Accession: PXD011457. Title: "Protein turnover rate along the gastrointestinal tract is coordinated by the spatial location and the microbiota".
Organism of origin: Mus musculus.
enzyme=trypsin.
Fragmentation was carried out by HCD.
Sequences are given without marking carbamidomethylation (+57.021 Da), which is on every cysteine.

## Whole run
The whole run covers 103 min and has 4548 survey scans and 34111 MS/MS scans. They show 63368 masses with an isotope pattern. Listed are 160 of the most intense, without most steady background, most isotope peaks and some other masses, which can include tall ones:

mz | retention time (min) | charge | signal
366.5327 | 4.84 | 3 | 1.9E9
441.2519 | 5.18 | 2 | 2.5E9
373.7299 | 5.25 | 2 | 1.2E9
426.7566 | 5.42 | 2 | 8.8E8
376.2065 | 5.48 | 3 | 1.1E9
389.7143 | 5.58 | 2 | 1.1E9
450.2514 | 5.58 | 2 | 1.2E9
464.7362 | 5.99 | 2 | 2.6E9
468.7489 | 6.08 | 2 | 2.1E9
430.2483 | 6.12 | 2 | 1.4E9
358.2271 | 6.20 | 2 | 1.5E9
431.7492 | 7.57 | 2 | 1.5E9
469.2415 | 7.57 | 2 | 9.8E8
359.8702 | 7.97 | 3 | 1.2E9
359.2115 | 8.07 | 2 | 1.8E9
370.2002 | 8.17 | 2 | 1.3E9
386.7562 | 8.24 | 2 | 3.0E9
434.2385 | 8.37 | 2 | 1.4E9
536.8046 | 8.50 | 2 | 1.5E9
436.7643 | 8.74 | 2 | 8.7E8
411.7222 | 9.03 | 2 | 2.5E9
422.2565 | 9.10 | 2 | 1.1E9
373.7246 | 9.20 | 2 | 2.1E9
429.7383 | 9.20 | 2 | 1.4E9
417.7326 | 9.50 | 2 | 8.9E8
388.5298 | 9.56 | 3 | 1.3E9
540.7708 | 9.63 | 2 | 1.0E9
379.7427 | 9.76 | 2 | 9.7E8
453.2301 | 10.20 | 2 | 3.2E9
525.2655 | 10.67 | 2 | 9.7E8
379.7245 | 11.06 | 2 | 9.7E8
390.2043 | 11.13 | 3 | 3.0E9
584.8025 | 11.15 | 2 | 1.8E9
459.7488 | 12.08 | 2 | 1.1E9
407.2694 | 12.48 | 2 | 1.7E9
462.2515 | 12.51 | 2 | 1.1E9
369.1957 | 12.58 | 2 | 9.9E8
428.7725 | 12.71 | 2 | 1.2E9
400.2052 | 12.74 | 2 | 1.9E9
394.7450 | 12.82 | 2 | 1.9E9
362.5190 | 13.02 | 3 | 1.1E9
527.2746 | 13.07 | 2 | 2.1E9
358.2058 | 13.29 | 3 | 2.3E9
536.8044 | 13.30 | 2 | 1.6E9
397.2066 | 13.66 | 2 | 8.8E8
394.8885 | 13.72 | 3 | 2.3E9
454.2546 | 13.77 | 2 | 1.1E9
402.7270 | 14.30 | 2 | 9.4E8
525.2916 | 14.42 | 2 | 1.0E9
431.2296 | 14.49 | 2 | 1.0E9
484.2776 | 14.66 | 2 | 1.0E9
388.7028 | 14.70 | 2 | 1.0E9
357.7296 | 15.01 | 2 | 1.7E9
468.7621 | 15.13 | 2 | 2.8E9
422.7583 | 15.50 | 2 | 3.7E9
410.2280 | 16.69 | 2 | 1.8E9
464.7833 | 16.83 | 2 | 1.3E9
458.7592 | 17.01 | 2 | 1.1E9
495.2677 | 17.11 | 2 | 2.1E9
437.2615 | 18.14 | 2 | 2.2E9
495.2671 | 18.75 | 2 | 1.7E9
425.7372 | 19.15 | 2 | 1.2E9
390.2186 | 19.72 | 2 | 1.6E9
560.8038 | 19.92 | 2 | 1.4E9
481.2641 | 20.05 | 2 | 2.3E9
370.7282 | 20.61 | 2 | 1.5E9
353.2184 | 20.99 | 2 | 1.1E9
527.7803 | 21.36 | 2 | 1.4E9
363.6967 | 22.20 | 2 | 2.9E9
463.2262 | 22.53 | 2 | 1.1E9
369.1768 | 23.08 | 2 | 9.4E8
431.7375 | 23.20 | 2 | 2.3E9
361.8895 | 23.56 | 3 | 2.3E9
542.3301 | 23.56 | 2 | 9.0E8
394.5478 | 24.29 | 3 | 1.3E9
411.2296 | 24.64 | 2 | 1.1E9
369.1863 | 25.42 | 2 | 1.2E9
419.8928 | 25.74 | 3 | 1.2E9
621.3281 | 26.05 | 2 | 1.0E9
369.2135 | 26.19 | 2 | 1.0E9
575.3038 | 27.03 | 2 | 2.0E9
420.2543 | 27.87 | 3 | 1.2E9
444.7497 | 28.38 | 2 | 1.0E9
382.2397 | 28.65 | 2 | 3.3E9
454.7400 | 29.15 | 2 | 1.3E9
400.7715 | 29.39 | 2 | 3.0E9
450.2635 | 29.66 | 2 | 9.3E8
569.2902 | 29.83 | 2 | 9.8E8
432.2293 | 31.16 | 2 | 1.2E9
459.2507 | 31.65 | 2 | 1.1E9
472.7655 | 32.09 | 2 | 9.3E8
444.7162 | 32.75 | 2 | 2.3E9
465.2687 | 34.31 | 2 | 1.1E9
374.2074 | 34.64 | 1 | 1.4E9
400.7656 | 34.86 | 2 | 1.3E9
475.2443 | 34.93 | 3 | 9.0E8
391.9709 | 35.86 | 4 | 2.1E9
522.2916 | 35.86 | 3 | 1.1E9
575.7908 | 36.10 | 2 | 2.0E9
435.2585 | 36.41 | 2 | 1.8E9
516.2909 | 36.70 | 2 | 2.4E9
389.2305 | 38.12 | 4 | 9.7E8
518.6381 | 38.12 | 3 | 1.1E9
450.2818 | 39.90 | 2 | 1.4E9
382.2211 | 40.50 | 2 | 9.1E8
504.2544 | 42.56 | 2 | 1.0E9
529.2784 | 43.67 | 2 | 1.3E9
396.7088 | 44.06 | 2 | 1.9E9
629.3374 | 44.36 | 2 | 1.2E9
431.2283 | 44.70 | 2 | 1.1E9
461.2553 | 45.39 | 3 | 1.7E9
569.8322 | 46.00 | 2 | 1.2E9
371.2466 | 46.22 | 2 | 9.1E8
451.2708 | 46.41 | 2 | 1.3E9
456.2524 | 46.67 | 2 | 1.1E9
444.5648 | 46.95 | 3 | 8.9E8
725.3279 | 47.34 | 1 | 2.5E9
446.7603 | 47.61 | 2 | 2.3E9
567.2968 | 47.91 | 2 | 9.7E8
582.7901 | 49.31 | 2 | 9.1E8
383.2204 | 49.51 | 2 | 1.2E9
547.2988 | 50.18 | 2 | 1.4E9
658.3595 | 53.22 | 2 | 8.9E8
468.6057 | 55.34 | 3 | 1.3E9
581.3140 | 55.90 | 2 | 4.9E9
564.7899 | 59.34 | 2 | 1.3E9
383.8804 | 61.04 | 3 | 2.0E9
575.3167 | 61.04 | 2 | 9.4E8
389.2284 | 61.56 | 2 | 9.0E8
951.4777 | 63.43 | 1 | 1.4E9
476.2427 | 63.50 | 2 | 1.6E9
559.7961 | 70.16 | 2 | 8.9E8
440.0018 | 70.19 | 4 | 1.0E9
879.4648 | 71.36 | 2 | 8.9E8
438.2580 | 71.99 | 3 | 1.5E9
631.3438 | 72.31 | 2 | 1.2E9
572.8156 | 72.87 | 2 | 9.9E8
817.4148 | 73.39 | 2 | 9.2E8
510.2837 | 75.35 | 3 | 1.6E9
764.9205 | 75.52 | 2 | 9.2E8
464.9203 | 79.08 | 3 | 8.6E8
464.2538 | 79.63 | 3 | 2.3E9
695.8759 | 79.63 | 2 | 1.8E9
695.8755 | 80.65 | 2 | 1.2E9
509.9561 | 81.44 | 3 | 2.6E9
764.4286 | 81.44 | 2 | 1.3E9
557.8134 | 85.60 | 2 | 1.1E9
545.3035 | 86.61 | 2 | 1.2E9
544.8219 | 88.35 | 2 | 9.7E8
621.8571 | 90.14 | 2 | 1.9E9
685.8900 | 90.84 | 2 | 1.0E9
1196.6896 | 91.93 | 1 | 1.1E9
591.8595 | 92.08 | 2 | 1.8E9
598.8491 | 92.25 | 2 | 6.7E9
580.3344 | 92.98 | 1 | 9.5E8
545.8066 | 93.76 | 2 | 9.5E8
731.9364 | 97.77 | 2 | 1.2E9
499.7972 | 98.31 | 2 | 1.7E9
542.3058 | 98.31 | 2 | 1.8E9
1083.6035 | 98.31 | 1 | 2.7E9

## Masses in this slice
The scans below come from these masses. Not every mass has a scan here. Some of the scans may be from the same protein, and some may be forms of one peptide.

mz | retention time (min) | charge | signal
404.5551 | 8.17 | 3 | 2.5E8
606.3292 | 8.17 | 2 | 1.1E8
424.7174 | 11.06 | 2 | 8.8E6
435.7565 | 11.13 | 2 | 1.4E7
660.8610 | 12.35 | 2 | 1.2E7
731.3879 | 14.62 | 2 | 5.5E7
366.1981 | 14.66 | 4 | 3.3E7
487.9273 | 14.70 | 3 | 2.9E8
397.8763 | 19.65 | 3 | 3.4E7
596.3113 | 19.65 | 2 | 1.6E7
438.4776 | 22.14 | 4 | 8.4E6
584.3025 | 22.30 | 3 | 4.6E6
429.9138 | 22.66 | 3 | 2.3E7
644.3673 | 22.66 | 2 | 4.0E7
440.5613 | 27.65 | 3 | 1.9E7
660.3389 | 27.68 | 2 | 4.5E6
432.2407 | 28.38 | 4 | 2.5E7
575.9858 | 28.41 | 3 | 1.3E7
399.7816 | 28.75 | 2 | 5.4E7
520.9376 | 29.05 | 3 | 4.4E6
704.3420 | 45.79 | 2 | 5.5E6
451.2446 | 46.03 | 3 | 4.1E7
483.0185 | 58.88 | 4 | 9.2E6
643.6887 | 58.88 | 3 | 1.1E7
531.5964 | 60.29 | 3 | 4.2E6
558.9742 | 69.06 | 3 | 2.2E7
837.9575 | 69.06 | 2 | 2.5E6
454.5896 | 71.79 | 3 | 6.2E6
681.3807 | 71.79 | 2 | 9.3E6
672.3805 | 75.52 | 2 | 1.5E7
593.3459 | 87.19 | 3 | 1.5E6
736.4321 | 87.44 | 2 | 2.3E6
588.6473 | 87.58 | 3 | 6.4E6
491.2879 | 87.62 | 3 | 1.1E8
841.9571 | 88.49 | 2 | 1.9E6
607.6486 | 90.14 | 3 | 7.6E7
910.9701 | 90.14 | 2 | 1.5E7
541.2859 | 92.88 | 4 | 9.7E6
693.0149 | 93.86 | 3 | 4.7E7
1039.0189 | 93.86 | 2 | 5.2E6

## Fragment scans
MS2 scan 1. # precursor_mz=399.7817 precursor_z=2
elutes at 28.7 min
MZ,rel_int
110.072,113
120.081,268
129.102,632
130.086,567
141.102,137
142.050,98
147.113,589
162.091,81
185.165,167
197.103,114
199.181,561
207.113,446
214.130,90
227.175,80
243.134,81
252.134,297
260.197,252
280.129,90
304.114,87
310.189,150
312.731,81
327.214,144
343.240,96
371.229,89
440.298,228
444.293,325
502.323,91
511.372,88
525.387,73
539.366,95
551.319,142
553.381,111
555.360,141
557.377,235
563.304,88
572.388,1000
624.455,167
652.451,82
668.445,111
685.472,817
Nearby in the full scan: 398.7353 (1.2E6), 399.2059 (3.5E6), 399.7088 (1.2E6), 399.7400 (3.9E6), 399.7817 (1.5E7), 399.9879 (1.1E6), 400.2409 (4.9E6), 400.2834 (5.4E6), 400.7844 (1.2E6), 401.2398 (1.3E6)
Call: LLGRLVK [99%]
Protein: Aspartate--tRNA ligase, cytoplasmic (Dars1, Q922B2)
Fragment ions:
  129.102 y1-H2O
  130.086 y1-NH3
  147.113 y1
  199.181 a2
  214.130 internal GR
  227.175 b2
  327.214 internal LGR
  343.240 y6^2
  440.298 b4
  525.387 a5
  553.381 b5
  555.360 y5-NH3
  572.388 y5
  624.455 a6
  652.451 b6
  668.445 y6-NH3
  685.472 y6

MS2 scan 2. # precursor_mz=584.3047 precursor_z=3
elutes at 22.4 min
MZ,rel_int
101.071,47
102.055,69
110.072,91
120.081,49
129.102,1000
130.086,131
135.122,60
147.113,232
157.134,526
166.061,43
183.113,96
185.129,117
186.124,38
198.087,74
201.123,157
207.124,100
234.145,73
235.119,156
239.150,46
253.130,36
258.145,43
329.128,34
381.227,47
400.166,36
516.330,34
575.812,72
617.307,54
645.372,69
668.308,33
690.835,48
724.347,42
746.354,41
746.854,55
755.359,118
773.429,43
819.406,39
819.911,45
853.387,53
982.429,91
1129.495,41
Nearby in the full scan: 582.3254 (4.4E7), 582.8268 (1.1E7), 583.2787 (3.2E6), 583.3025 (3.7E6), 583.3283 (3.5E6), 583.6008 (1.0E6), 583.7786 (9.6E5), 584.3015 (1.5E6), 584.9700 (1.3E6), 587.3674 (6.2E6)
Call: IKEDDAPRTIACPHK [90%]
Protein: Transcriptional repressor protein YY1 (Yy1, Q00899)
Fragment ions:
  102.055 Imm-E
  110.072 Imm-H
  129.102 y1-H2O
  130.086 y1-NH3
  147.113 y1
  235.119 b4-NH3^2
  329.128 internal ACP
  381.227 y3
  575.812 y10^2
  690.835 y12^2
  746.354 y13-H2O^2
  746.854 y13-H2O^2+i
  755.359 y13^2
  819.406 y14^2
  819.911 y14^2+i

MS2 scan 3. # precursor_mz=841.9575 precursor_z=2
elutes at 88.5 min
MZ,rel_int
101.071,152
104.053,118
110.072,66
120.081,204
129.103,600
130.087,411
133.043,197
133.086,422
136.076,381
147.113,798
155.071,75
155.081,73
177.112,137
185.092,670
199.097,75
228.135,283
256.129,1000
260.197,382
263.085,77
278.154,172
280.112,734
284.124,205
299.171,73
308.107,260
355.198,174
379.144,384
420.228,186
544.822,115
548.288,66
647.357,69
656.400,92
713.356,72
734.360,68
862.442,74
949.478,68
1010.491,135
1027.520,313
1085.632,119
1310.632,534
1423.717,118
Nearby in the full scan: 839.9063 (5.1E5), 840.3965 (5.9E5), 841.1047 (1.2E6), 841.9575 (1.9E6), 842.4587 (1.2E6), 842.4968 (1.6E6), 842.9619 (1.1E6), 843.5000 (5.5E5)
Call: [Acetyl]-AAAVQDSRVSPGEILK [99%]
Protein: RRP15-like protein (Rrp15, Q9CYX7)
Fragment ions:
  101.071 Imm-Q
  129.103 y1-H2O
  130.087 y1-NH3
  147.113 y1
  155.081 internal PG
  185.092 b2
  228.135 a3
  256.129 b3
  260.197 y2
  284.124 internal PGE
  299.171 internal AVQ
  355.198 b4
  656.400 y6
  1010.491 b10-NH3
  1027.520 b10
  1085.632 y10
  1310.632 b13
  1423.717 b14

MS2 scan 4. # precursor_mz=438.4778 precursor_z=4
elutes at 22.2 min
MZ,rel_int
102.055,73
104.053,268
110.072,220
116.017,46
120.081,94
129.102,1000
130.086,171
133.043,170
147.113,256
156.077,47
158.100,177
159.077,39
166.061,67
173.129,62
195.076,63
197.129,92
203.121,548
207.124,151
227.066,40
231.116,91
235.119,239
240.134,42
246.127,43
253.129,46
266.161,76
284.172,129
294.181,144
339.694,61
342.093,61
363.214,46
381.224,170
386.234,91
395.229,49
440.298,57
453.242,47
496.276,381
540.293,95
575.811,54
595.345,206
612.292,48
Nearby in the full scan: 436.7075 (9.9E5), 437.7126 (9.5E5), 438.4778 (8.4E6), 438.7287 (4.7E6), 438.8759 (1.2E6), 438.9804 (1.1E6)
The same neutral mass as scan 2, at another charge and at about the same time. Shared peaks include that scan's y1, y3 and y10^2.
Call: IKEDDAPRTIACPHK [90%]
Protein: Transcriptional repressor protein YY1 (Yy1, Q00899)
Fragment ions:
  102.055 Imm-E
  110.072 Imm-H
  129.102 y1-H2O
  130.086 y1-NH3
  133.043 Imm-C(cam)
  147.113 y1
  235.119 b4-NH3^2
  266.161 y2-H2O
  284.172 y2
  363.214 y3-H2O
  381.224 y3
  540.293 y9^2
  575.811 y10^2
  612.292 y5

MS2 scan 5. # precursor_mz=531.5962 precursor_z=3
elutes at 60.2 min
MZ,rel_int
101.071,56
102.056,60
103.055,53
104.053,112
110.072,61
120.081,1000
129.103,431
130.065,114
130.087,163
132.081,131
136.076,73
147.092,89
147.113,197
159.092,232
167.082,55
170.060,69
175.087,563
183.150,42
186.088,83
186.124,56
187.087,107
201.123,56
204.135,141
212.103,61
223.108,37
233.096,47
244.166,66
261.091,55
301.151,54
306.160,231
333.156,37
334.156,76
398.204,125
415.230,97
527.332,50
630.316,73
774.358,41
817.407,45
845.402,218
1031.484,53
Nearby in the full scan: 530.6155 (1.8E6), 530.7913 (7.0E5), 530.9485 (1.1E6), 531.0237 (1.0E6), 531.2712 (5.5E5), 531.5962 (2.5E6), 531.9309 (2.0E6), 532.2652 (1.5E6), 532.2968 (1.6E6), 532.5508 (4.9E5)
Call: FWANFARNGNPNGK [90%]
Protein: Carboxylesterase 1F (Ces1f, Q91WU0)
Fragment ions:
  120.081 Imm-F
  129.103 y1-H2O
  130.087 y1-NH3
  147.113 y1
  159.092 Imm-W
  186.088 internal AN
  186.124 y2-H2O
  204.135 y2
  212.103 internal NP
  301.151 y3-NH3
  306.160 a2
  333.156 internal ANF
  334.156 b2
  398.204 y4-NH3
  415.230 y4
  630.316 y12^2

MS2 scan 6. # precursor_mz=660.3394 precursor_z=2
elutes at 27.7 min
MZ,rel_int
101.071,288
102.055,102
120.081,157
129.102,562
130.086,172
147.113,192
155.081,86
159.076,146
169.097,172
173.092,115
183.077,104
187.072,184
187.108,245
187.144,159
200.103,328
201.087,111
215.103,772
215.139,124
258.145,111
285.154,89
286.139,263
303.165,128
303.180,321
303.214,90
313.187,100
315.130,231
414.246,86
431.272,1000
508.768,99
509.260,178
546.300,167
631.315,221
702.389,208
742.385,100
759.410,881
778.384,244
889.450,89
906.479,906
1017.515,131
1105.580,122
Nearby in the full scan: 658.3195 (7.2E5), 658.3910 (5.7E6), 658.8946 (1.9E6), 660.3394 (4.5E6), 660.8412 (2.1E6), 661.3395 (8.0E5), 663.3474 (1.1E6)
Call: VDAQFGGVDQRK [99%]
Protein: Tyrosine--tRNA ligase, cytoplasmic (Yars1, Q91WQ3)
Fragment ions:
  101.071 Imm-Q
  120.081 Imm-F
  129.102 y1-H2O
  130.086 y1-NH3
  147.113 y1
  159.076 internal DA-CO
  187.072 internal DA
  187.108 a2
  200.103 internal AQ
  215.103 b2
  258.145 a3
  286.139 b3
  303.214 y2
  315.130 internal DAQ
  414.246 y3-NH3
  431.272 y3
  508.768 y9-H2O^2
  509.260 y9-NH3^2
  546.300 y4
  702.389 y6
  742.385 y7-NH3
  759.410 y7
  889.450 y8-NH3
  906.479 y8
  1017.515 y9-NH3
  1105.580 y10

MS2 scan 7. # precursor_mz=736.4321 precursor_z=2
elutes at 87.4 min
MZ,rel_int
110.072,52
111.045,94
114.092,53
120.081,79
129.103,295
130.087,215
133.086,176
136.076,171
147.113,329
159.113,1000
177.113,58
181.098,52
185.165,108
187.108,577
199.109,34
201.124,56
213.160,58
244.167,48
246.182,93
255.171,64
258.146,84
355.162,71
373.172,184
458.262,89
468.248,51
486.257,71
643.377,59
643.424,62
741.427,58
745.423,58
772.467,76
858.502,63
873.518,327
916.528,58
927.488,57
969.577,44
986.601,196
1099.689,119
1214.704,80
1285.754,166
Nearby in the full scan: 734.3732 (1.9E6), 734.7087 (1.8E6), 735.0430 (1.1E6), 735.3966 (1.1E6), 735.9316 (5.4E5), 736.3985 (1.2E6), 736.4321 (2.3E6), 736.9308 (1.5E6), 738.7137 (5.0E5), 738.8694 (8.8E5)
Call: SVADLITERQLVK [90%]
Protein: Exocyst complex component 3-like protein 4 (Exoc3l4, Q6DIA2)
Fragment ions:
  129.103 y1-H2O
  130.087 y1-NH3
  147.113 y1
  159.113 a2
  185.165 internal LV-CO
  187.108 b2
  213.160 internal LV
  246.182 y2
  258.146 b3
  355.162 b4-H2O
  373.172 b4
  458.262 a5
  468.248 b5-H2O
  486.257 b5
  643.377 y11^2
  643.424 y5
  772.467 y6
  873.518 y7
  969.577 y8-NH3
  986.601 y8
  1099.689 y9
  1214.704 y10
  1285.754 y11

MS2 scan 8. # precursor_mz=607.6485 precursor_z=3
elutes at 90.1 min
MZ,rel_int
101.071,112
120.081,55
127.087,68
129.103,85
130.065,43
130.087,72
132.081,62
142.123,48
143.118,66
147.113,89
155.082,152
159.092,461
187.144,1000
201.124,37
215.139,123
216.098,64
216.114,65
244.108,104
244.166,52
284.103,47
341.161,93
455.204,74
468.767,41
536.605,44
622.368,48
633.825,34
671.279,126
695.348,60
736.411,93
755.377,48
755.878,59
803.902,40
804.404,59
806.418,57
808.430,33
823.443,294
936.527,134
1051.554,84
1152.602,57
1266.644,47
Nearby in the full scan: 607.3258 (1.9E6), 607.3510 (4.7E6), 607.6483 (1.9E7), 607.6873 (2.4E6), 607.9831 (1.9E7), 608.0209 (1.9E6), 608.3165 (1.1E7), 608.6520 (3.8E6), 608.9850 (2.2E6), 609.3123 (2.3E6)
Call: TLPGWNTDISNARTFK [99%]
Protein: Adenylosuccinate synthetase isozyme 2 (Adss2, P46664)
Fragment ions:
  120.081 Imm-F
  127.087 internal PG-CO
  129.103 y1-H2O
  130.087 y1-NH3
  147.113 y1
  155.082 internal PG
  159.092 Imm-W
  187.144 a2
  201.124 internal IS
  215.139 b2
  216.098 internal NT
  216.114 internal GW-CO
  244.108 internal GW
  341.161 internal PGW
  455.204 internal PGWN
  468.767 y8^2
  622.368 y5
  633.825 y11^2
  671.279 internal PGWNTD
  736.411 y6
  755.377 y13^2
  755.878 y13^2+i
  803.902 y14^2
  804.404 y14^2+i
  806.418 y7-NH3
  823.443 y7
  936.527 y8
  1051.554 y9
  1152.602 y10
  1266.644 y11

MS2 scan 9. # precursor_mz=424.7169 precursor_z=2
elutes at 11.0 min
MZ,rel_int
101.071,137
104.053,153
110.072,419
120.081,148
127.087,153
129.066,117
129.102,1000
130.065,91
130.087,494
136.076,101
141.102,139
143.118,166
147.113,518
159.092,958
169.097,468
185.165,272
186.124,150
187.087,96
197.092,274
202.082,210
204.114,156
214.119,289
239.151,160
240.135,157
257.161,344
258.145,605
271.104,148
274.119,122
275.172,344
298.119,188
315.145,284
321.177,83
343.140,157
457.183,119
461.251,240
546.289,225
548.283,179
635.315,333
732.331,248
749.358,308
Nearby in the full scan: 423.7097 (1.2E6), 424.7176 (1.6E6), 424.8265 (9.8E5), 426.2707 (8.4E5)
Call: VNSSWQK [99%]
Protein: Pyridoxal phosphate homeostasis protein (Plpbp, Q9Z2Y8)
Fragment ions:
  101.071 Imm-Q
  129.102 y1-H2O
  130.087 y1-NH3
  147.113 y1
  159.092 Imm-W
  186.124 a2
  197.092 b2-NH3
  202.082 internal NS
  214.119 b2
  257.161 y2-H2O
  258.145 y2-NH3
  274.119 internal SW
  275.172 y2
  315.145 internal WQ
  461.251 y3
  548.283 y4
  635.315 y5
  732.331 y6-NH3
  749.358 y6

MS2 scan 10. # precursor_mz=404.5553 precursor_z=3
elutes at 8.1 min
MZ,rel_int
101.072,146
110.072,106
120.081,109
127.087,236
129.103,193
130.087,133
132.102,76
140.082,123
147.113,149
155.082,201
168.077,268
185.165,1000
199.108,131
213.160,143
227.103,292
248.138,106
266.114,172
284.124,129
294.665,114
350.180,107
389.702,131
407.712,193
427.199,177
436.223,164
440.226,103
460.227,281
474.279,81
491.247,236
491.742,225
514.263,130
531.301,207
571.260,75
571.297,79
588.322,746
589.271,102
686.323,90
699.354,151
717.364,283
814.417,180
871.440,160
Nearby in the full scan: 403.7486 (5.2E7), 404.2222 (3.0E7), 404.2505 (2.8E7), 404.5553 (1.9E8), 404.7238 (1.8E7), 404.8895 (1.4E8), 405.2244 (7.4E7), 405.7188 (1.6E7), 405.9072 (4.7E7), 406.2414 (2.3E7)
Call: VIQGPEGGGNRK [99%]
Protein: Unconventional myosin-Ia (Myo1a, O88329)
Fragment ions:
  101.072 Imm-Q
  127.087 internal GP-CO
  129.103 y1-H2O
  130.087 y1-NH3
  147.113 y1
  155.082 internal GP
  185.165 a2
  199.108 internal PE-CO
  213.160 b2
  227.103 internal PE
  266.114 internal GPE-H2O
  284.124 internal GPE
  294.665 y6^2
  350.180 y7-H2O^2
  407.712 y8^2
  436.223 y9^2
  474.279 y4
  491.247 y10-H2O^2
  491.742 y10-NH3^2
  531.301 y5
  571.297 y6-NH3
  588.322 y6
  699.354 y7-H2O
  717.364 y7
  814.417 y8
  871.440 y9

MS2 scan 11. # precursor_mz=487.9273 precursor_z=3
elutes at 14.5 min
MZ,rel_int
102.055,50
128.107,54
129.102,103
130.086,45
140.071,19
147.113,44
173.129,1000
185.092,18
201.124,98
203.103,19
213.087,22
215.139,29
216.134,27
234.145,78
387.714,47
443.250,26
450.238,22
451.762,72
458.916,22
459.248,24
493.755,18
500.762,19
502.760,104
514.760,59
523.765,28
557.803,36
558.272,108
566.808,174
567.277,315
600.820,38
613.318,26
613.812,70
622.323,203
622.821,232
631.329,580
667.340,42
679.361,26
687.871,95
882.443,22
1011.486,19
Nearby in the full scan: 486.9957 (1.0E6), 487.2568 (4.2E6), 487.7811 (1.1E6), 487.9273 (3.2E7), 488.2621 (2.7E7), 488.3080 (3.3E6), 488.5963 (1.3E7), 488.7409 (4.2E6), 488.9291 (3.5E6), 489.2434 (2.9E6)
Call: SLETENRRLESK [99%]
Protein: Keratin, type I cytoskeletal 18 (Krt18, P05784) (or a close relative)
Fragment ions:
  102.055 Imm-E
  129.102 y1-H2O
  130.086 y1-NH3
  147.113 y1
  173.129 a2
  201.124 b2
  216.134 y2-H2O
  234.145 y2
  443.250 y7-NH3^2
  451.762 y7^2
  458.916 y11^3
  459.248 y4-NH3
  493.755 b8^2
  557.803 y9-H2O^2
  566.808 y9^2
  622.323 y10-H2O^2
  622.821 y10-NH3^2
  631.329 y10^2
  679.361 y11-NH3^2
  687.871 y11^2

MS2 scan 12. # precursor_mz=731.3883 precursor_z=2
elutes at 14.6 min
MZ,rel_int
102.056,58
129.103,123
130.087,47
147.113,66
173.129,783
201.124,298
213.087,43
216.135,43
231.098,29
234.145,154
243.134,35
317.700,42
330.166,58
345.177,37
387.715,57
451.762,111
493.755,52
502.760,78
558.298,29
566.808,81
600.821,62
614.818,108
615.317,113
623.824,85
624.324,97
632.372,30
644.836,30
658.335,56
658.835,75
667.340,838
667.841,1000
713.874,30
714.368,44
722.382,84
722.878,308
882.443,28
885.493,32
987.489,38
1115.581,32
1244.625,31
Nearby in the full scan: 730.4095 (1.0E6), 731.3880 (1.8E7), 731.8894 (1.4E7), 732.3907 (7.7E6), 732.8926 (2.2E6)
Same neutral mass as scan 11, in a different charge state and at about the same time. The peaks in common include that scan's b2, b8^2, y1, y2, y7^2 and y9^2.
Call: SLETENRRLESK [99%]
Protein: Keratin, type I cytoskeletal 18 (Krt18, P05784) (or a close relative)
Fragment ions:
  102.056 Imm-E
  129.103 y1-H2O
  130.087 y1-NH3
  147.113 y1
  173.129 a2
  201.124 b2
  213.087 internal ET-H2O
  216.135 y2-H2O
  231.098 internal ET
  234.145 y2
  243.134 internal LE
  330.166 b3
  345.177 y3-H2O
  451.762 y7^2
  493.755 b8^2
  558.298 y9-NH3^2
  566.808 y9^2
  614.818 b10^2
  615.317 b10^2+i
  632.372 y5
  658.335 b11^2
  658.835 b11^2+i
  722.382 precursor-H2O^2
  722.878 precursor-NH3^2
  885.493 y7-NH3
  1115.581 y9-NH3
  1244.625 y10-NH3

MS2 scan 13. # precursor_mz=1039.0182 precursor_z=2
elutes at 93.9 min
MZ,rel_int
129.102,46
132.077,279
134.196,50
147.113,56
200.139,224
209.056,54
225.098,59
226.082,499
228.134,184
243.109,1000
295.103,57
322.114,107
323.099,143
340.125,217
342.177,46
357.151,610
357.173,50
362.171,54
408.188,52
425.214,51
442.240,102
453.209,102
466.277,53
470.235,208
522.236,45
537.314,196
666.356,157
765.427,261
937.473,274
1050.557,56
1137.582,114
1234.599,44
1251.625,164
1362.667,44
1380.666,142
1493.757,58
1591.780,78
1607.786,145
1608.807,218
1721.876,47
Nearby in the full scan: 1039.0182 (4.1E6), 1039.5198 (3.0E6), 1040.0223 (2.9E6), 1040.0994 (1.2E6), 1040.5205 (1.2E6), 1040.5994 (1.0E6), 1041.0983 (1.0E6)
Call: NQNINLENSLGDVEARYK [99%]
Protein: Keratin, type I cytoskeletal 18 (Krt18, P05784) (or a close relative)
Fragment ions:
  129.102 y1-H2O
  147.113 y1
  200.139 internal NI-CO
  225.098 b2-H2O
  226.082 b2-NH3
  228.134 internal NI
  243.109 b2
  340.125 b3-NH3
  342.177 internal NIN
  357.151 b3
  442.240 a4
  453.209 b4-NH3
  466.277 y3
  470.235 b4
  537.314 y4
  666.356 y5
  765.427 y6
  937.473 y8
  1050.557 y9
  1137.582 y10
  1234.599 y11-NH3
  1251.625 y11
  1362.667 y12-H2O
  1380.666 y12
  1493.757 y13

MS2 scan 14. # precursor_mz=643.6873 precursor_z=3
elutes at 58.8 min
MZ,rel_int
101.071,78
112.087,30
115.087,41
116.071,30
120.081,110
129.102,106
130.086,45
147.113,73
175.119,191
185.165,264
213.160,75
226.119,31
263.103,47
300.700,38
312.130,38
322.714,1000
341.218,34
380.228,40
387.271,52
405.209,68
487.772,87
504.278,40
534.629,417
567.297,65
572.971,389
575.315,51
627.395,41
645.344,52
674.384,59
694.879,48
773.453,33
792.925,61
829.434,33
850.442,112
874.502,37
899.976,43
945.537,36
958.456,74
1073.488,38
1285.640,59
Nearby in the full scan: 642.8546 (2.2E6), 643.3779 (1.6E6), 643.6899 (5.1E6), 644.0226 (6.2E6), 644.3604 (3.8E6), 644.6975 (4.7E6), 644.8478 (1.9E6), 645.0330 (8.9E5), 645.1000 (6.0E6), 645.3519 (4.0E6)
Call: IVDGRVVSETNDTRVLR [99%]
Protein: Keratin, type I cytoskeletal 18 (Krt18, P05784) (or a close relative)
Fragment ions:
  112.087 Imm-R-NH3
  175.119 y1
  185.165 a2
  213.160 b2
  322.714 y5^2
  380.228 y6^2
  387.271 y3
  487.772 y8^2
  534.629 y14^3
  572.971 y15^3
  627.395 y5-NH3
  645.344 y11^2
  694.879 y12^2
  792.925 y14-NH3^2
  850.442 y15-NH3^2
  899.976 y16-NH3^2
  1285.640 b12

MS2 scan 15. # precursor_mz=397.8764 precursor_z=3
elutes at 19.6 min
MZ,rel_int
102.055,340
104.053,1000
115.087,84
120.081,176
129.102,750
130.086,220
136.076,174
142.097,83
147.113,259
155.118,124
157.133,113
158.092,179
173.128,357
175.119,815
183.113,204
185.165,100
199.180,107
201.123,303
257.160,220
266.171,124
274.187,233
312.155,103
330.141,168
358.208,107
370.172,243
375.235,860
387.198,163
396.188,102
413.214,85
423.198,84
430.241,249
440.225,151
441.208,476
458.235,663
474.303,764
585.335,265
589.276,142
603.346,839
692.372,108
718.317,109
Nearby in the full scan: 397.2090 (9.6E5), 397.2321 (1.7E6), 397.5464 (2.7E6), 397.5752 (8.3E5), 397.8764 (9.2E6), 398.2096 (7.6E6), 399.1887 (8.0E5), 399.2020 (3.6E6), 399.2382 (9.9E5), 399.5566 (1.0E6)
Call: KGSNAMEVTVR [99%]
Protein: Unconventional myosin-Ia (Myo1a, O88329)
Fragment ions:
  102.055 Imm-E
  104.053 Imm-M
  158.092 y1-NH3
  173.128 internal VT-CO
  175.119 y1
  183.113 internal VT-H2O
  201.123 internal VT
  257.160 y2-NH3
  274.187 y2
  330.141 internal GSNA
  358.208 y3-NH3
  370.172 b4-NH3
  375.235 y3
  387.198 b4
  430.241 a5
  440.225 b5-H2O
  441.208 b5-NH3
  458.235 b5
  474.303 y4
  585.335 y5-H2O
  589.276 b6
  603.346 y5
  718.317 b7

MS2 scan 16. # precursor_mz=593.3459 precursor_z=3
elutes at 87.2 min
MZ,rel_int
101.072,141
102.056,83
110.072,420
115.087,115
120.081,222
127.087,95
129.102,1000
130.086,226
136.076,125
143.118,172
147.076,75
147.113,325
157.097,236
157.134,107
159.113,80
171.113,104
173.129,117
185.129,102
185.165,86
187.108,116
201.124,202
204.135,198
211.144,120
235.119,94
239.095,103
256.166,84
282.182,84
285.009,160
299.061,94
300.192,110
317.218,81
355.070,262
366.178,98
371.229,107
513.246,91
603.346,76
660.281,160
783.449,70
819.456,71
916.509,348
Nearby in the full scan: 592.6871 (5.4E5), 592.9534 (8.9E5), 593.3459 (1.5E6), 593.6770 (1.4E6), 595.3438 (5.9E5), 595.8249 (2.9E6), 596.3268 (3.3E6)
Call: GVVSLVAVHPSTVNTLGK [90%]
Protein: Transcription factor Dp-1 (Tfdp1, Q08639)
Fragment ions:
  110.072 Imm-H
  129.102 a2
  130.086 y1-NH3
  143.118 internal VA-CO
  147.113 y1
  157.097 b2
  159.113 y3^2
  171.113 internal VA
  187.108 y2-NH3
  201.124 y4-NH3^2
  204.135 y2
  235.119 internal HP
  256.166 b3
  300.192 y3-NH3
  317.218 y3
  371.229 internal SLVA
  819.456 y8
  916.509 y9
Probable second peptide in the scan: DIHFM[Oxidation]PCSGLTGANIK [z=3] - b3 366.178, b4 513.246, y6 603.346, b5 660.281

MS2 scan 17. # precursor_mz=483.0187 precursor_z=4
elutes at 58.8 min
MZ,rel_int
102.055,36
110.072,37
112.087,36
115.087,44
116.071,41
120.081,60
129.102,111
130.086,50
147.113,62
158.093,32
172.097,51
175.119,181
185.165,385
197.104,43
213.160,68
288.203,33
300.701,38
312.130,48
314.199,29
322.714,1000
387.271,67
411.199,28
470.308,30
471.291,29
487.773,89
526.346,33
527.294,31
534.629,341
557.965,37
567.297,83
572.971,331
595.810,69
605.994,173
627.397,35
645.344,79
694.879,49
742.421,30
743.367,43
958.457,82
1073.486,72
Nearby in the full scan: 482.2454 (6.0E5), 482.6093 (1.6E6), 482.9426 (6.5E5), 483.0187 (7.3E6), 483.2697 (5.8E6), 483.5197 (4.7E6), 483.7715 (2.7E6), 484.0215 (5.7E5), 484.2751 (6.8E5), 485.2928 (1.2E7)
The same neutral mass as scan 14, at another charge and at about the same time. The peaks in common include scan 14's y1, y3, y5^2, y8^2, y11^2, y12^2, y14^3 and y15^3.
Call: IVDGRVVSETNDTRVLR [99%]
Protein: Keratin, type I cytoskeletal 18 (Krt18, P05784) (or a close relative)
Fragment ions:
  102.055 Imm-E
  112.087 Imm-R-NH3
  158.093 y1-NH3
  175.119 y1
  185.165 a2
  213.160 b2
  288.203 y2
  314.199 y5-NH3^2
  322.714 y5^2
  387.271 y3
  470.308 internal TRVL
  487.773 y8^2
  526.346 y4-NH3
  534.629 y14^3
  572.971 y15^3
  595.810 y10^2
  605.994 y16^3
  627.397 y5-NH3
  645.344 y11^2
  694.879 y12^2
  742.421 y6-NH3

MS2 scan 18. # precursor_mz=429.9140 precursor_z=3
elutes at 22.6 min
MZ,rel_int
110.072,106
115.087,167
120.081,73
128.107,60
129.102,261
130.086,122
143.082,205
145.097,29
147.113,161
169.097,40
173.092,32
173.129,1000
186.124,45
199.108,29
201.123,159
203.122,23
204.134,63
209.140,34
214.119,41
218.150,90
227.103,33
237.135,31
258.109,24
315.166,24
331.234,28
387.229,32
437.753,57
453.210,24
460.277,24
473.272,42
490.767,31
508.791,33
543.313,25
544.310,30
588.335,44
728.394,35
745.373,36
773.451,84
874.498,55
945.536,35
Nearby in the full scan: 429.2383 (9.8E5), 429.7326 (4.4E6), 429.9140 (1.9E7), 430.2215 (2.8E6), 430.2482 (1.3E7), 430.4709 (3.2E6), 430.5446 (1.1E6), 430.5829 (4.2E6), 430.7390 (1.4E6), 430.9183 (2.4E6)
Call: SLAAATGKQELAK [99%]
Protein: Somatostatin (Sst, P60041)
Fragment ions:
  115.087 internal AA-CO
  129.102 y1-H2O
  130.086 y1-NH3
  143.082 internal AA
  145.097 internal AT-CO
  147.113 y1
  173.092 internal AT
  173.129 a2
  186.124 internal GK
  201.123 b2
  214.119 internal AAA
  218.150 y2
  258.109 internal QE
  315.166 internal AAAT
  331.234 y3
  387.229 y7^2
  437.753 y8^2
  460.277 y4
  473.272 y9^2
  508.791 y10^2
  544.310 y11^2
  588.335 y5
  773.451 y7
  874.498 y8
  945.536 y9

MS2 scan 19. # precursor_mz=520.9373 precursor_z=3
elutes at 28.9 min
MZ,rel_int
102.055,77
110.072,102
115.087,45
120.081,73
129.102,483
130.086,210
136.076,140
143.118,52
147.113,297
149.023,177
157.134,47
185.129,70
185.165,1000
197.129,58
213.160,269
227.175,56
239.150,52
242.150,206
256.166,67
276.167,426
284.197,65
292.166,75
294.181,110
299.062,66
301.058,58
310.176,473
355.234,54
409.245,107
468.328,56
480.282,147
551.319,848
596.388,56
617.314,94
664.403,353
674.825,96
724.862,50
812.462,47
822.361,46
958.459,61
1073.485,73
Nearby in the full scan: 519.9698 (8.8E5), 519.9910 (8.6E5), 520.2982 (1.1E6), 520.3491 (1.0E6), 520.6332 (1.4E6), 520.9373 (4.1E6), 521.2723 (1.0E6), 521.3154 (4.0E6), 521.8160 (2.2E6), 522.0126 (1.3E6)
Call: IVDGRVVSETNDTR [90%]
Protein: Keratin, type I cytoskeletal 18 (Krt18, P05784) (or a close relative)
Fragment ions:
  102.055 Imm-E
  185.165 a2
  213.160 b2
  276.167 y2
  310.176 b3-H2O
  617.314 y11^2
  674.825 y12^2
  822.361 y7

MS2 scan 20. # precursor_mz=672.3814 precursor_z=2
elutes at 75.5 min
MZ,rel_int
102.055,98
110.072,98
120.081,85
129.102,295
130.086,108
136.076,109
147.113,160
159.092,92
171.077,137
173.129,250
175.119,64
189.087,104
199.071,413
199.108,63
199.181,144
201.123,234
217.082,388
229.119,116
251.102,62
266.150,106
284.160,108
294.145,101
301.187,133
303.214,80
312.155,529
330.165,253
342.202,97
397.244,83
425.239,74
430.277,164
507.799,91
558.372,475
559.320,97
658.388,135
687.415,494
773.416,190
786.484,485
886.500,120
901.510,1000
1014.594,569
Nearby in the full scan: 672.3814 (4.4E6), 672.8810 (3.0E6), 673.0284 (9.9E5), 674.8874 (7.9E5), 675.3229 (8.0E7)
Call: ESIIDVEGVVRK [99%]
Protein: Aspartate--tRNA ligase, cytoplasmic (Dars1, Q922B2)
Fragment ions:
  102.055 a1
  129.102 y1-H2O
  130.086 y1-NH3
  147.113 y1
  173.129 internal SI-CO
  189.087 a2
  199.071 b2-H2O
  201.123 internal SI
  217.082 b2
  229.119 internal ID
  303.214 y2
  312.155 b3-H2O
  330.165 b3
  342.202 internal IID
  425.239 b4-H2O
  507.799 y9^2
  558.372 y5
  687.415 y6
  786.484 y7
  901.510 y8
  1014.594 y9

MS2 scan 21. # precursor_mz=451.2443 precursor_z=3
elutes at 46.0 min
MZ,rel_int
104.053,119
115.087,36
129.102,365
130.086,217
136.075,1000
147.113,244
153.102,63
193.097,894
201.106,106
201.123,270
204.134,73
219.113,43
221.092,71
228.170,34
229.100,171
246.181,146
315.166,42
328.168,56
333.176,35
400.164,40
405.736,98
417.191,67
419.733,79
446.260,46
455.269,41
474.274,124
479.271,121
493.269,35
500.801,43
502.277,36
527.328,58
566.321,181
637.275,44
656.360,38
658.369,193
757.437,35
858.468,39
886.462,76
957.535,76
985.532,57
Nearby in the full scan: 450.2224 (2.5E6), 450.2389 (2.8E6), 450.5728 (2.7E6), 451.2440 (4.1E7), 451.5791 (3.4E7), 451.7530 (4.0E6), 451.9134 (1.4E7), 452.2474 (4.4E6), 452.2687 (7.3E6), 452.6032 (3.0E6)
Call: GYMERIKPMVK [99%]
Protein: Adenylosuccinate synthetase isozyme 2 (Adss2, P46664)
Fragment ions:
  104.053 Imm-M
  129.102 y1-H2O
  130.086 y1-NH3
  136.075 Imm-Y
  147.113 y1
  193.097 a2
  201.106 internal PM-CO
  221.092 b2
  228.170 y2-H2O
  229.100 internal PM
  246.181 y2
  328.168 internal PMV
  417.191 internal MER
  474.274 y4
  500.801 y8^2
  527.328 internal ERIK
  566.321 y9^2
  637.275 b5

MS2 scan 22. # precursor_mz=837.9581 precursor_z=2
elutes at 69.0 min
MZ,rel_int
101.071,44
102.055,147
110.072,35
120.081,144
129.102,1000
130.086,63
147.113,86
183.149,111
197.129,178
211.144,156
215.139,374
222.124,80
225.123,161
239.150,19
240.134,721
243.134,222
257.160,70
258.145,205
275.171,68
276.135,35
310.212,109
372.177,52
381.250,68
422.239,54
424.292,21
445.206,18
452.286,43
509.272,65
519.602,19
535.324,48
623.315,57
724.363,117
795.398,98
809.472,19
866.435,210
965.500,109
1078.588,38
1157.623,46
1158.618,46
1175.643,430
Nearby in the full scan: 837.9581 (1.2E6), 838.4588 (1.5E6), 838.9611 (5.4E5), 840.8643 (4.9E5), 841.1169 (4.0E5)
Call: ELEKPLVAATNSFQK [99%]
Protein: Exocyst complex component 3-like protein 4 (Exoc3l4, Q6DIA2)
Fragment ions:
  101.071 Imm-Q
  102.055 a1
  120.081 Imm-F
  129.102 y1-H2O
  130.086 y1-NH3
  147.113 y1
  183.149 internal PL-CO
  211.144 internal PL
  215.139 a2
  225.123 b2-H2O
  243.134 b2
  257.160 y2-H2O
  258.145 y2-NH3
  275.171 y2
  276.135 internal FQ
  310.212 internal PLV
  372.177 b3
  381.250 internal PLVA
  422.239 y3
  452.286 internal PLVAA
  509.272 y4
  623.315 y5
  724.363 y6
  795.398 y7
  809.472 b7
  866.435 y8
  965.500 y9
  1078.588 y10
  1157.623 y11-H2O
  1158.618 y11-NH3
  1175.643 y11

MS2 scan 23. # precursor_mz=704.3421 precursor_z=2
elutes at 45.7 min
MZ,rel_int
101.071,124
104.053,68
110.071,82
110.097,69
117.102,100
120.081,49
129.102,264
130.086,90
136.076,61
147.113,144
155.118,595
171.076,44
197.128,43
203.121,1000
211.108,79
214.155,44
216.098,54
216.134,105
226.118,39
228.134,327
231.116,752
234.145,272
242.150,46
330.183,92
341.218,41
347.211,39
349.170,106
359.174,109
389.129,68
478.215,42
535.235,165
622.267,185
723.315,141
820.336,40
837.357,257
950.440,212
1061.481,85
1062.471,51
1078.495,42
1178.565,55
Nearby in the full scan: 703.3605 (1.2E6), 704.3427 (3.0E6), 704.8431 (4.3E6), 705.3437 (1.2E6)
Call: VMVQINTSGEDSK [99%]
Protein: Pyridoxal phosphate homeostasis protein (Plpbp, Q9Z2Y8)
Fragment ions:
  101.071 Imm-Q
  104.053 Imm-M
  129.102 y1-H2O
  130.086 y1-NH3
  147.113 y1
  203.121 a2
  214.155 internal QI-CO
  216.098 internal NT
  216.134 y2-H2O
  228.134 internal VQ
  231.116 b2
  234.145 y2
  242.150 internal QI
  330.183 b3
  341.218 internal VQI
  349.170 y3
  359.174 internal MVQ
  389.129 internal SGED
  478.215 y4
  535.235 y5
  622.267 y6
  723.315 y7
  820.336 y8-NH3
  837.357 y8
  950.440 y9
  1061.481 y10-NH3
  1078.495 y10

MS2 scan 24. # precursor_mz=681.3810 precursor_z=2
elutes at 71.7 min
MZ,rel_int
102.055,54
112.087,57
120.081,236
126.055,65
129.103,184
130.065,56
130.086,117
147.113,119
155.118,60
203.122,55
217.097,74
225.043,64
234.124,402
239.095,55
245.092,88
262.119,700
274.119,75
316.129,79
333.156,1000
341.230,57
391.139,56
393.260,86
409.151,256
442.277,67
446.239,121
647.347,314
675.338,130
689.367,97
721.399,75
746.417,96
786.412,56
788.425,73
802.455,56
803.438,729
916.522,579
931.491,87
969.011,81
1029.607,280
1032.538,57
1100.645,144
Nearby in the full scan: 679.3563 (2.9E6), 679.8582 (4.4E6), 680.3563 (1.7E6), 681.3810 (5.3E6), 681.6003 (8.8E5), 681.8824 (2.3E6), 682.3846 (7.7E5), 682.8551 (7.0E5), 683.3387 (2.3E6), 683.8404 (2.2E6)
Call: NFALLGVGTGREK [99%]
Protein: Ubiquitin-like modifier-activating enzyme 6 (Uba6, Q8C7R4)
Fragment ions:
  102.055 Imm-E
  112.087 Imm-R-NH3
  120.081 Imm-F
  129.103 y1-H2O
  130.086 y1-NH3
  147.113 y1
  234.124 a2
  245.092 b2-NH3
  262.119 b2
  316.129 b3-NH3
  333.156 b3
  446.239 b4
  647.347 y6
  746.417 y7
  786.412 y8-NH3
  803.438 y8
  916.522 y9
  1029.607 y10
  1100.645 y11

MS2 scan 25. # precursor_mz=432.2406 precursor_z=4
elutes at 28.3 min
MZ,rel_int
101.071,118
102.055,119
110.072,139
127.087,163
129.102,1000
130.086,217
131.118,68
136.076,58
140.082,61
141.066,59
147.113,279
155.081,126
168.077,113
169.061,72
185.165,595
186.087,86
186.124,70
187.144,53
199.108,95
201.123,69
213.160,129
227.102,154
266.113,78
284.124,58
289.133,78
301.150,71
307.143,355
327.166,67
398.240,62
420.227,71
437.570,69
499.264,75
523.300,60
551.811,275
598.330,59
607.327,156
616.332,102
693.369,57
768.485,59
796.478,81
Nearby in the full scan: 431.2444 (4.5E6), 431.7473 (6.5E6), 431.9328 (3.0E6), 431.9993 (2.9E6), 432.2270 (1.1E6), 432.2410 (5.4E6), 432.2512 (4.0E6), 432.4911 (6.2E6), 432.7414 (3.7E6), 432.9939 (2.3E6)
Against scan 10, the neutral mass is about 514.29 Da heavier. Recurring here: that scan's b2 and y1. Shifted by that mass, divided by the ion's charge: scan 10's y6^2 to 551.811 (y10^2 here), y9^2 to 693.369 (y13^2 here).
Call: VIQGPEGGGNRKLICK [99%]
Protein: Unconventional myosin-Ia (Myo1a, O88329)
Fragment ions:
  101.071 Imm-Q
  102.055 Imm-E
  127.087 internal GP-CO
  129.102 y1-H2O
  130.086 y1-NH3
  147.113 y1
  155.081 internal GP
  185.165 a2
  186.087 internal QG
  199.108 internal PE-CO
  213.160 b2
  227.102 internal PE
  266.113 internal GPE-H2O
  284.124 internal GPE
  289.133 y2-H2O
  307.143 y2
  398.240 b4
  420.227 y3
  523.300 y9^2
  551.811 y10^2
  607.327 y11-H2O^2
  616.332 y11^2
  693.369 y13^2

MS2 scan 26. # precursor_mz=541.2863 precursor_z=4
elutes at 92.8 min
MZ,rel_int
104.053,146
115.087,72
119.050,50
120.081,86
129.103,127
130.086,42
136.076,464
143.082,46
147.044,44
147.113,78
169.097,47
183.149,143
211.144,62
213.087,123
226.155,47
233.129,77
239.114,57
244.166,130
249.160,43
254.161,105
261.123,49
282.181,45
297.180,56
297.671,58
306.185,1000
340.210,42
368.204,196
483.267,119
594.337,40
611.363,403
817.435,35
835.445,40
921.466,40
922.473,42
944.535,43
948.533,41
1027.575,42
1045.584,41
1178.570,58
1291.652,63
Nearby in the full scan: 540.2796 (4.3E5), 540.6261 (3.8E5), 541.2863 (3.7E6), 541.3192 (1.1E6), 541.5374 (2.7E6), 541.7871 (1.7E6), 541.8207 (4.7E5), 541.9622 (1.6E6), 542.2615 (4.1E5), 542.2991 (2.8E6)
Call: YPLAVRPFYTMPDPRNPK [90%]
Protein: Aspartate--tRNA ligase, cytoplasmic (Dars1, Q922B2)
Fragment ions:
  104.053 Imm-M
  120.081 Imm-F
  129.103 y1-H2O
  130.086 y1-NH3
  136.076 Imm-Y
  147.113 y1
  183.149 internal PL-CO
  211.144 internal PL
  213.087 internal PD
  226.155 y2-H2O
  233.129 a2
  244.166 y2
  254.161 internal RP
  261.123 b2
  282.181 internal PLA
  297.671 y5-NH3^2
  306.185 y5^2
  368.204 internal PRN
  594.337 y5-NH3
  611.363 y5
  944.535 b8

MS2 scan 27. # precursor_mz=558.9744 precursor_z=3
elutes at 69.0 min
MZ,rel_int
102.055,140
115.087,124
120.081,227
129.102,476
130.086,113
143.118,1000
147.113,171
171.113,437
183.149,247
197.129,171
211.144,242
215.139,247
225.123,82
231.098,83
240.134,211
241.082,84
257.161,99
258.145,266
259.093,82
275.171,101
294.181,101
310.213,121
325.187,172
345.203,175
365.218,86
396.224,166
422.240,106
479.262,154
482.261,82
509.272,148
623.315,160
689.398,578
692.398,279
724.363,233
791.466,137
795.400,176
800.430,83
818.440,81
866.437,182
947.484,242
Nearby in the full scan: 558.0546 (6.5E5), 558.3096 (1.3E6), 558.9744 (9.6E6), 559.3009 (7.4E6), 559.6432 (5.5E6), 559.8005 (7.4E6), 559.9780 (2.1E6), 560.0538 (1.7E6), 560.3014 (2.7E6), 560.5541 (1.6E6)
Same neutral mass as scan 22, in a different charge state and at about the same time. Recurring here: that scan's y1, y2, y3, y4, y5, y6, y7 and y8.
Call: ELEKPLVAATNSFQK [99%]
Protein: Exocyst complex component 3-like protein 4 (Exoc3l4, Q6DIA2)
Fragment ions:
  102.055 a1
  120.081 Imm-F
  129.102 y1-H2O
  130.086 y1-NH3
  147.113 y1
  215.139 a2
  225.123 b2-H2O
  257.161 y2-H2O
  258.145 y2-NH3
  275.171 y2
  310.213 internal PLV
  422.240 y3
  482.261 b4-H2O
  509.272 y4
  623.315 y5
  692.398 b6-H2O
  724.363 y6
  791.466 b7-H2O
  795.400 y7
  866.437 y8

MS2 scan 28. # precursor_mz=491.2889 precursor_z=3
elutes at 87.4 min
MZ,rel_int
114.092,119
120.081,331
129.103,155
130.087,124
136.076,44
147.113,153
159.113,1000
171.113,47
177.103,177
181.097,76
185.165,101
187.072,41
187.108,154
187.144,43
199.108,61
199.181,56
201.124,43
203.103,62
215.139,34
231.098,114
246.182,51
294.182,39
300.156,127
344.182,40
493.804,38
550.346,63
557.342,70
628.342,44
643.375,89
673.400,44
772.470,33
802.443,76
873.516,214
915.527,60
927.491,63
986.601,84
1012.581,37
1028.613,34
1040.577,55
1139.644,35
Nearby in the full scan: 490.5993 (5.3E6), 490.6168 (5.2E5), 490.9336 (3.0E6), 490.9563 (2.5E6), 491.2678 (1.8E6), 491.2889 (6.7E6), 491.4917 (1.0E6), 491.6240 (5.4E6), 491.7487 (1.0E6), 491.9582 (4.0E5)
Same neutral mass as scan 7, in a different charge state and at about the same time. Recurring here: scan 7's b2, y1, y2, y6, y7, y8 and y11^2.
Call: SVADLITERQLVK [99%]
Protein: Exocyst complex component 3-like protein 4 (Exoc3l4, Q6DIA2)
Fragment ions:
  129.103 y1-H2O
  130.087 y1-NH3
  147.113 y1
  159.113 a2
  171.113 internal VA
  187.072 internal AD
  187.108 b2
  187.144 internal IT-CO
  203.103 internal TE-CO
  215.139 internal IT
  231.098 internal TE
  246.182 y2
  300.156 internal ADL
  344.182 internal ITE
  493.804 y8^2
  550.346 y9^2
  643.375 y11^2
  772.470 y6
  873.516 y7
  986.601 y8

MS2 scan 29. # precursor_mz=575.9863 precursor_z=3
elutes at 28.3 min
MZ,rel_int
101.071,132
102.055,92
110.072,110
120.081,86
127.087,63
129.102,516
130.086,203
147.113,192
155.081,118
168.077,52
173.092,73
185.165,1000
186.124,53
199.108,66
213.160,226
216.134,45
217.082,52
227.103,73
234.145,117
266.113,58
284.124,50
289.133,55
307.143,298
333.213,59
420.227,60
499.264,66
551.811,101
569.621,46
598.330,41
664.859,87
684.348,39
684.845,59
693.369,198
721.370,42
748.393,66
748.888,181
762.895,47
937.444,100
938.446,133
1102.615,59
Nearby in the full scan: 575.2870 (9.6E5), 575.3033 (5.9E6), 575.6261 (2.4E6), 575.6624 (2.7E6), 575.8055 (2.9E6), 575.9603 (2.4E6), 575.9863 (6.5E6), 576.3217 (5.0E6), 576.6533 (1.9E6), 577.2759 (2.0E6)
Same neutral mass as scan 25, at another charge and at about the same time. Shared peaks include that scan's b2, y1, y2, y3, y10^2 and y13^2.
Call: VIQGPEGGGNRKLICK [90%]
Protein: Unconventional myosin-Ia (Myo1a, O88329)
Fragment ions:
  101.071 Imm-Q
  102.055 Imm-E
  127.087 internal GP-CO
  129.102 y1-H2O
  130.086 y1-NH3
  147.113 y1
  155.081 internal GP
  185.165 a2
  199.108 internal PE-CO
  213.160 b2
  227.103 internal PE
  266.113 internal GPE-H2O
  284.124 internal GPE
  289.133 y2-H2O
  307.143 y2
  420.227 y3
  551.811 y10^2
  664.859 y12^2
  693.369 y13^2
  748.393 y14-H2O^2
  748.888 y14-NH3^2
  1102.615 y10

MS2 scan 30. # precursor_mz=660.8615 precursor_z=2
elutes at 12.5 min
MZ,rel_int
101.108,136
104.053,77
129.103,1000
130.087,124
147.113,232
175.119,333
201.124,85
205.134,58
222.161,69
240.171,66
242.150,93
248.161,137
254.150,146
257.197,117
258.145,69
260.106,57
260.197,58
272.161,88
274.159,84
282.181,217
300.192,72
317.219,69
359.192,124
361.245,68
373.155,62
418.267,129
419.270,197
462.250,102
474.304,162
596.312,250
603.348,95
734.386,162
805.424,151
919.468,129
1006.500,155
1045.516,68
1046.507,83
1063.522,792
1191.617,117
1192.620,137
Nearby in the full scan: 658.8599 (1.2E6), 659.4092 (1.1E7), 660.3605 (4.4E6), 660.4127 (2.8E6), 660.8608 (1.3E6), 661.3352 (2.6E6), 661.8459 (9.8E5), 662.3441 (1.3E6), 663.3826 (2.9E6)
Call: KKGSNAMEVTVR picked at isotope +1 [99%]
Protein: Unconventional myosin-Ia (Myo1a, O88329)
Fragment ions:
  101.108 a1
  104.053 Imm-M
  175.119 y1
  201.124 internal VT
  240.171 b2-NH3
  257.197 b2
  282.181 internal VTV-H2O
  300.192 internal VTV
  359.192 b7^2
  474.304 y4
  596.312 y11^2
  603.348 y5
  734.386 y6
  805.424 y7
  919.468 y8
  1006.500 y9
  1045.516 y10-H2O
  1063.522 y10
  1191.617 y11
  1192.620 y11+i

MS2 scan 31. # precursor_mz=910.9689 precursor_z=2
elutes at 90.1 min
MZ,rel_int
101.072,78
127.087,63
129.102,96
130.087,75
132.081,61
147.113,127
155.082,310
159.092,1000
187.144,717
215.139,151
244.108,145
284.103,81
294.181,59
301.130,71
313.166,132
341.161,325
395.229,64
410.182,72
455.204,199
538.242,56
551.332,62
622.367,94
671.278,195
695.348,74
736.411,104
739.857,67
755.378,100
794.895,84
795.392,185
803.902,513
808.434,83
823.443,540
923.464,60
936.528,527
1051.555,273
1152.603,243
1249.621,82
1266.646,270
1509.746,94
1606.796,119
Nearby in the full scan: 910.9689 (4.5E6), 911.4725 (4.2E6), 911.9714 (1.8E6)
The same neutral mass as scan 8, at another charge and at about the same time. The peaks in common include scan 8's y6, y7, y8, y9, y10, y11, y13^2 and y14^2.
Call: TLPGWNTDISNARTFK [99%]
Protein: Adenylosuccinate synthetase isozyme 2 (Adss2, P46664)
Fragment ions:
  127.087 internal PG-CO
  129.102 y1-H2O
  130.087 y1-NH3
  147.113 y1
  155.082 internal PG
  159.092 Imm-W
  187.144 a2
  215.139 b2
  244.108 internal GW
  294.181 y2
  301.130 internal WN
  341.161 internal PGW
  395.229 y3
  455.204 internal PGWN
  551.332 y4
  622.367 y5
  671.278 internal PGWNTD
  736.411 y6
  755.378 y13^2
  794.895 y14-H2O^2
  795.392 y14-NH3^2
  803.902 y14^2
  823.443 y7
  936.528 y8
  1051.555 y9
  1152.603 y10
  1249.621 y11-NH3
  1266.646 y11
  1509.746 y13
  1606.796 y14

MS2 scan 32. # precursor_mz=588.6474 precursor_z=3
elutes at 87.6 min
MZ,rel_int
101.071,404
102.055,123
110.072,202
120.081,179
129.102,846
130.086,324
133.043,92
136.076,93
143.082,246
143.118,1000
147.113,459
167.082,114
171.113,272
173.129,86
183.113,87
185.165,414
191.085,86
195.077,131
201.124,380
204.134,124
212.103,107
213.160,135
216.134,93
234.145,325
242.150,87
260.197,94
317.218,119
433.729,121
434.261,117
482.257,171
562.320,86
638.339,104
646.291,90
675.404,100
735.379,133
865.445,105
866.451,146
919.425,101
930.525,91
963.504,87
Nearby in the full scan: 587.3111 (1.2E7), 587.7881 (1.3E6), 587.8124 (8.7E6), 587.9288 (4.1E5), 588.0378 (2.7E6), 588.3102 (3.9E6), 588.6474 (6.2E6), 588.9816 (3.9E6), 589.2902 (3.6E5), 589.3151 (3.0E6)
Call: GLQERFQTEIQTVSK [90%]
Protein: Aspartate--tRNA ligase, cytoplasmic (Dars1, Q922B2)
Fragment ions:
  101.071 Imm-Q
  102.055 Imm-E
  120.081 Imm-F
  129.102 y1-H2O
  130.086 y1-NH3
  143.118 a2
  147.113 y1
  171.113 b2
  216.134 y2-H2O
  234.145 y2
  434.261 y4
  562.320 y5
  675.404 y6

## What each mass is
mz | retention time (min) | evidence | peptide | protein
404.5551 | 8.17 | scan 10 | VIQGPEGGGNRK | Myo1a
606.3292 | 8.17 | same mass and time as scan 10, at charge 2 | VIQGPEGGGNRK | Myo1a
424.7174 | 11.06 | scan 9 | VNSSWQK | Plpbp
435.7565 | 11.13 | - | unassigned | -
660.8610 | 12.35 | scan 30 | KKGSNAMEVTVR picked at isotope +1 | Myo1a
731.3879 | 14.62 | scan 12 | SLETENRRLESK | Krt18 (or a close relative)
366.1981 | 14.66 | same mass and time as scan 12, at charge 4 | SLETENRRLESK | Krt18 (or a close relative)
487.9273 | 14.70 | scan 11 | SLETENRRLESK | Krt18 (or a close relative)
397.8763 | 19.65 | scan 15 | KGSNAMEVTVR | Myo1a
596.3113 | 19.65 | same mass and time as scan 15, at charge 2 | KGSNAMEVTVR | Myo1a
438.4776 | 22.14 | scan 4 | IKEDDAPRTIACPHK | Yy1
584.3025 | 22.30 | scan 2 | IKEDDAPRTIACPHK | Yy1
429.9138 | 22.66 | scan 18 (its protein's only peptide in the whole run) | SLAAATGKQELAK | Sst (rests on one peptide)
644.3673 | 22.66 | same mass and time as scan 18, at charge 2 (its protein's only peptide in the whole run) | SLAAATGKQELAK | Sst (rests on one peptide)
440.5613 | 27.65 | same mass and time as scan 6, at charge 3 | VDAQFGGVDQRK | Yars1
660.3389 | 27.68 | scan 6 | VDAQFGGVDQRK | Yars1
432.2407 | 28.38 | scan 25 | VIQGPEGGGNRKLICK | Myo1a
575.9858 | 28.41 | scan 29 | VIQGPEGGGNRKLICK | Myo1a
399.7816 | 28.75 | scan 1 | LLGRLVK | Dars1
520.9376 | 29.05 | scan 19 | IVDGRVVSETNDTR | Krt18 (or a close relative)
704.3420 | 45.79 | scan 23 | VMVQINTSGEDSK | Plpbp
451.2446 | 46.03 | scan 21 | GYMERIKPMVK | Adss2
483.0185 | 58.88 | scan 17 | IVDGRVVSETNDTRVLR | Krt18 (or a close relative)
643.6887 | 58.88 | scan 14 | IVDGRVVSETNDTRVLR | Krt18 (or a close relative)
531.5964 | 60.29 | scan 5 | FWANFARNGNPNGK | Ces1f
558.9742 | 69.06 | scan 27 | ELEKPLVAATNSFQK | Exoc3l4
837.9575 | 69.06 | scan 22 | ELEKPLVAATNSFQK | Exoc3l4
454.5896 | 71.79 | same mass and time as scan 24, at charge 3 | NFALLGVGTGREK | Uba6
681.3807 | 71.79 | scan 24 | NFALLGVGTGREK | Uba6
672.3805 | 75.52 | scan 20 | ESIIDVEGVVRK | Dars1
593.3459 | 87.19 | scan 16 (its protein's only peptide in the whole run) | GVVSLVAVHPSTVNTLGK | Tfdp1 (rests on one peptide)
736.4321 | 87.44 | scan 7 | SVADLITERQLVK | Exoc3l4
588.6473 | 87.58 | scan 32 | GLQERFQTEIQTVSK | Dars1
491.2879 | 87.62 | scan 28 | SVADLITERQLVK | Exoc3l4
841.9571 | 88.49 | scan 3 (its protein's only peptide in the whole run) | [Acetyl]-AAAVQDSRVSPGEILK | Rrp15 (rests on one peptide)
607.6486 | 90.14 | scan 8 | TLPGWNTDISNARTFK | Adss2
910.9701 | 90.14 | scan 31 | TLPGWNTDISNARTFK | Adss2
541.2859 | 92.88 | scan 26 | YPLAVRPFYTMPDPRNPK | Dars1
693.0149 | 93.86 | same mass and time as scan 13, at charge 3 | NQNINLENSLGDVEARYK | Krt18 (or a close relative)
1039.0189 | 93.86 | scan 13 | NQNINLENSLGDVEARYK | Krt18 (or a close relative)

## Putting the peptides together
- Scans 1, 20, 26 and 32: 4 peptides of Aspartate--tRNA ligase, cytoplasmic (Dars1, Q922B2). These scans cover residues 111-122, 316-330, 375-381 and 394-411 of its 501 residues.
- Scans 7, 22, 27 and 28: 2 peptides of Exocyst complex component 3-like protein 4 (Exoc3l4, Q6DIA2). These scans cover residues 137-149 and 504-518 of its 721 residues.
- Scans 8, 21 and 31: 2 peptides of Adenylosuccinate synthetase isozyme 2 (Adss2, P46664). These scans cover residues 222-232 and 404-419 of its 456 residues.
- Scans 9 and 23: 2 peptides of Pyridoxal phosphate homeostasis protein (Plpbp, Q9Z2Y8). These scans cover residues 126-132 and 141-153 of its 274 residues.
- Scans 10, 15, 25, 29 and 30: 4 peptides of Unconventional myosin-Ia (Myo1a, O88329). These scans cover residues 1016-1043 of its 1043 residues.
- Scans 11, 12, 13, 14, 17 and 19: 4 peptides of Keratin, type I cytoskeletal 18 (Krt18, P05784). These scans cover residues 92-103, 308-325 and 406-422 of its 423 residues.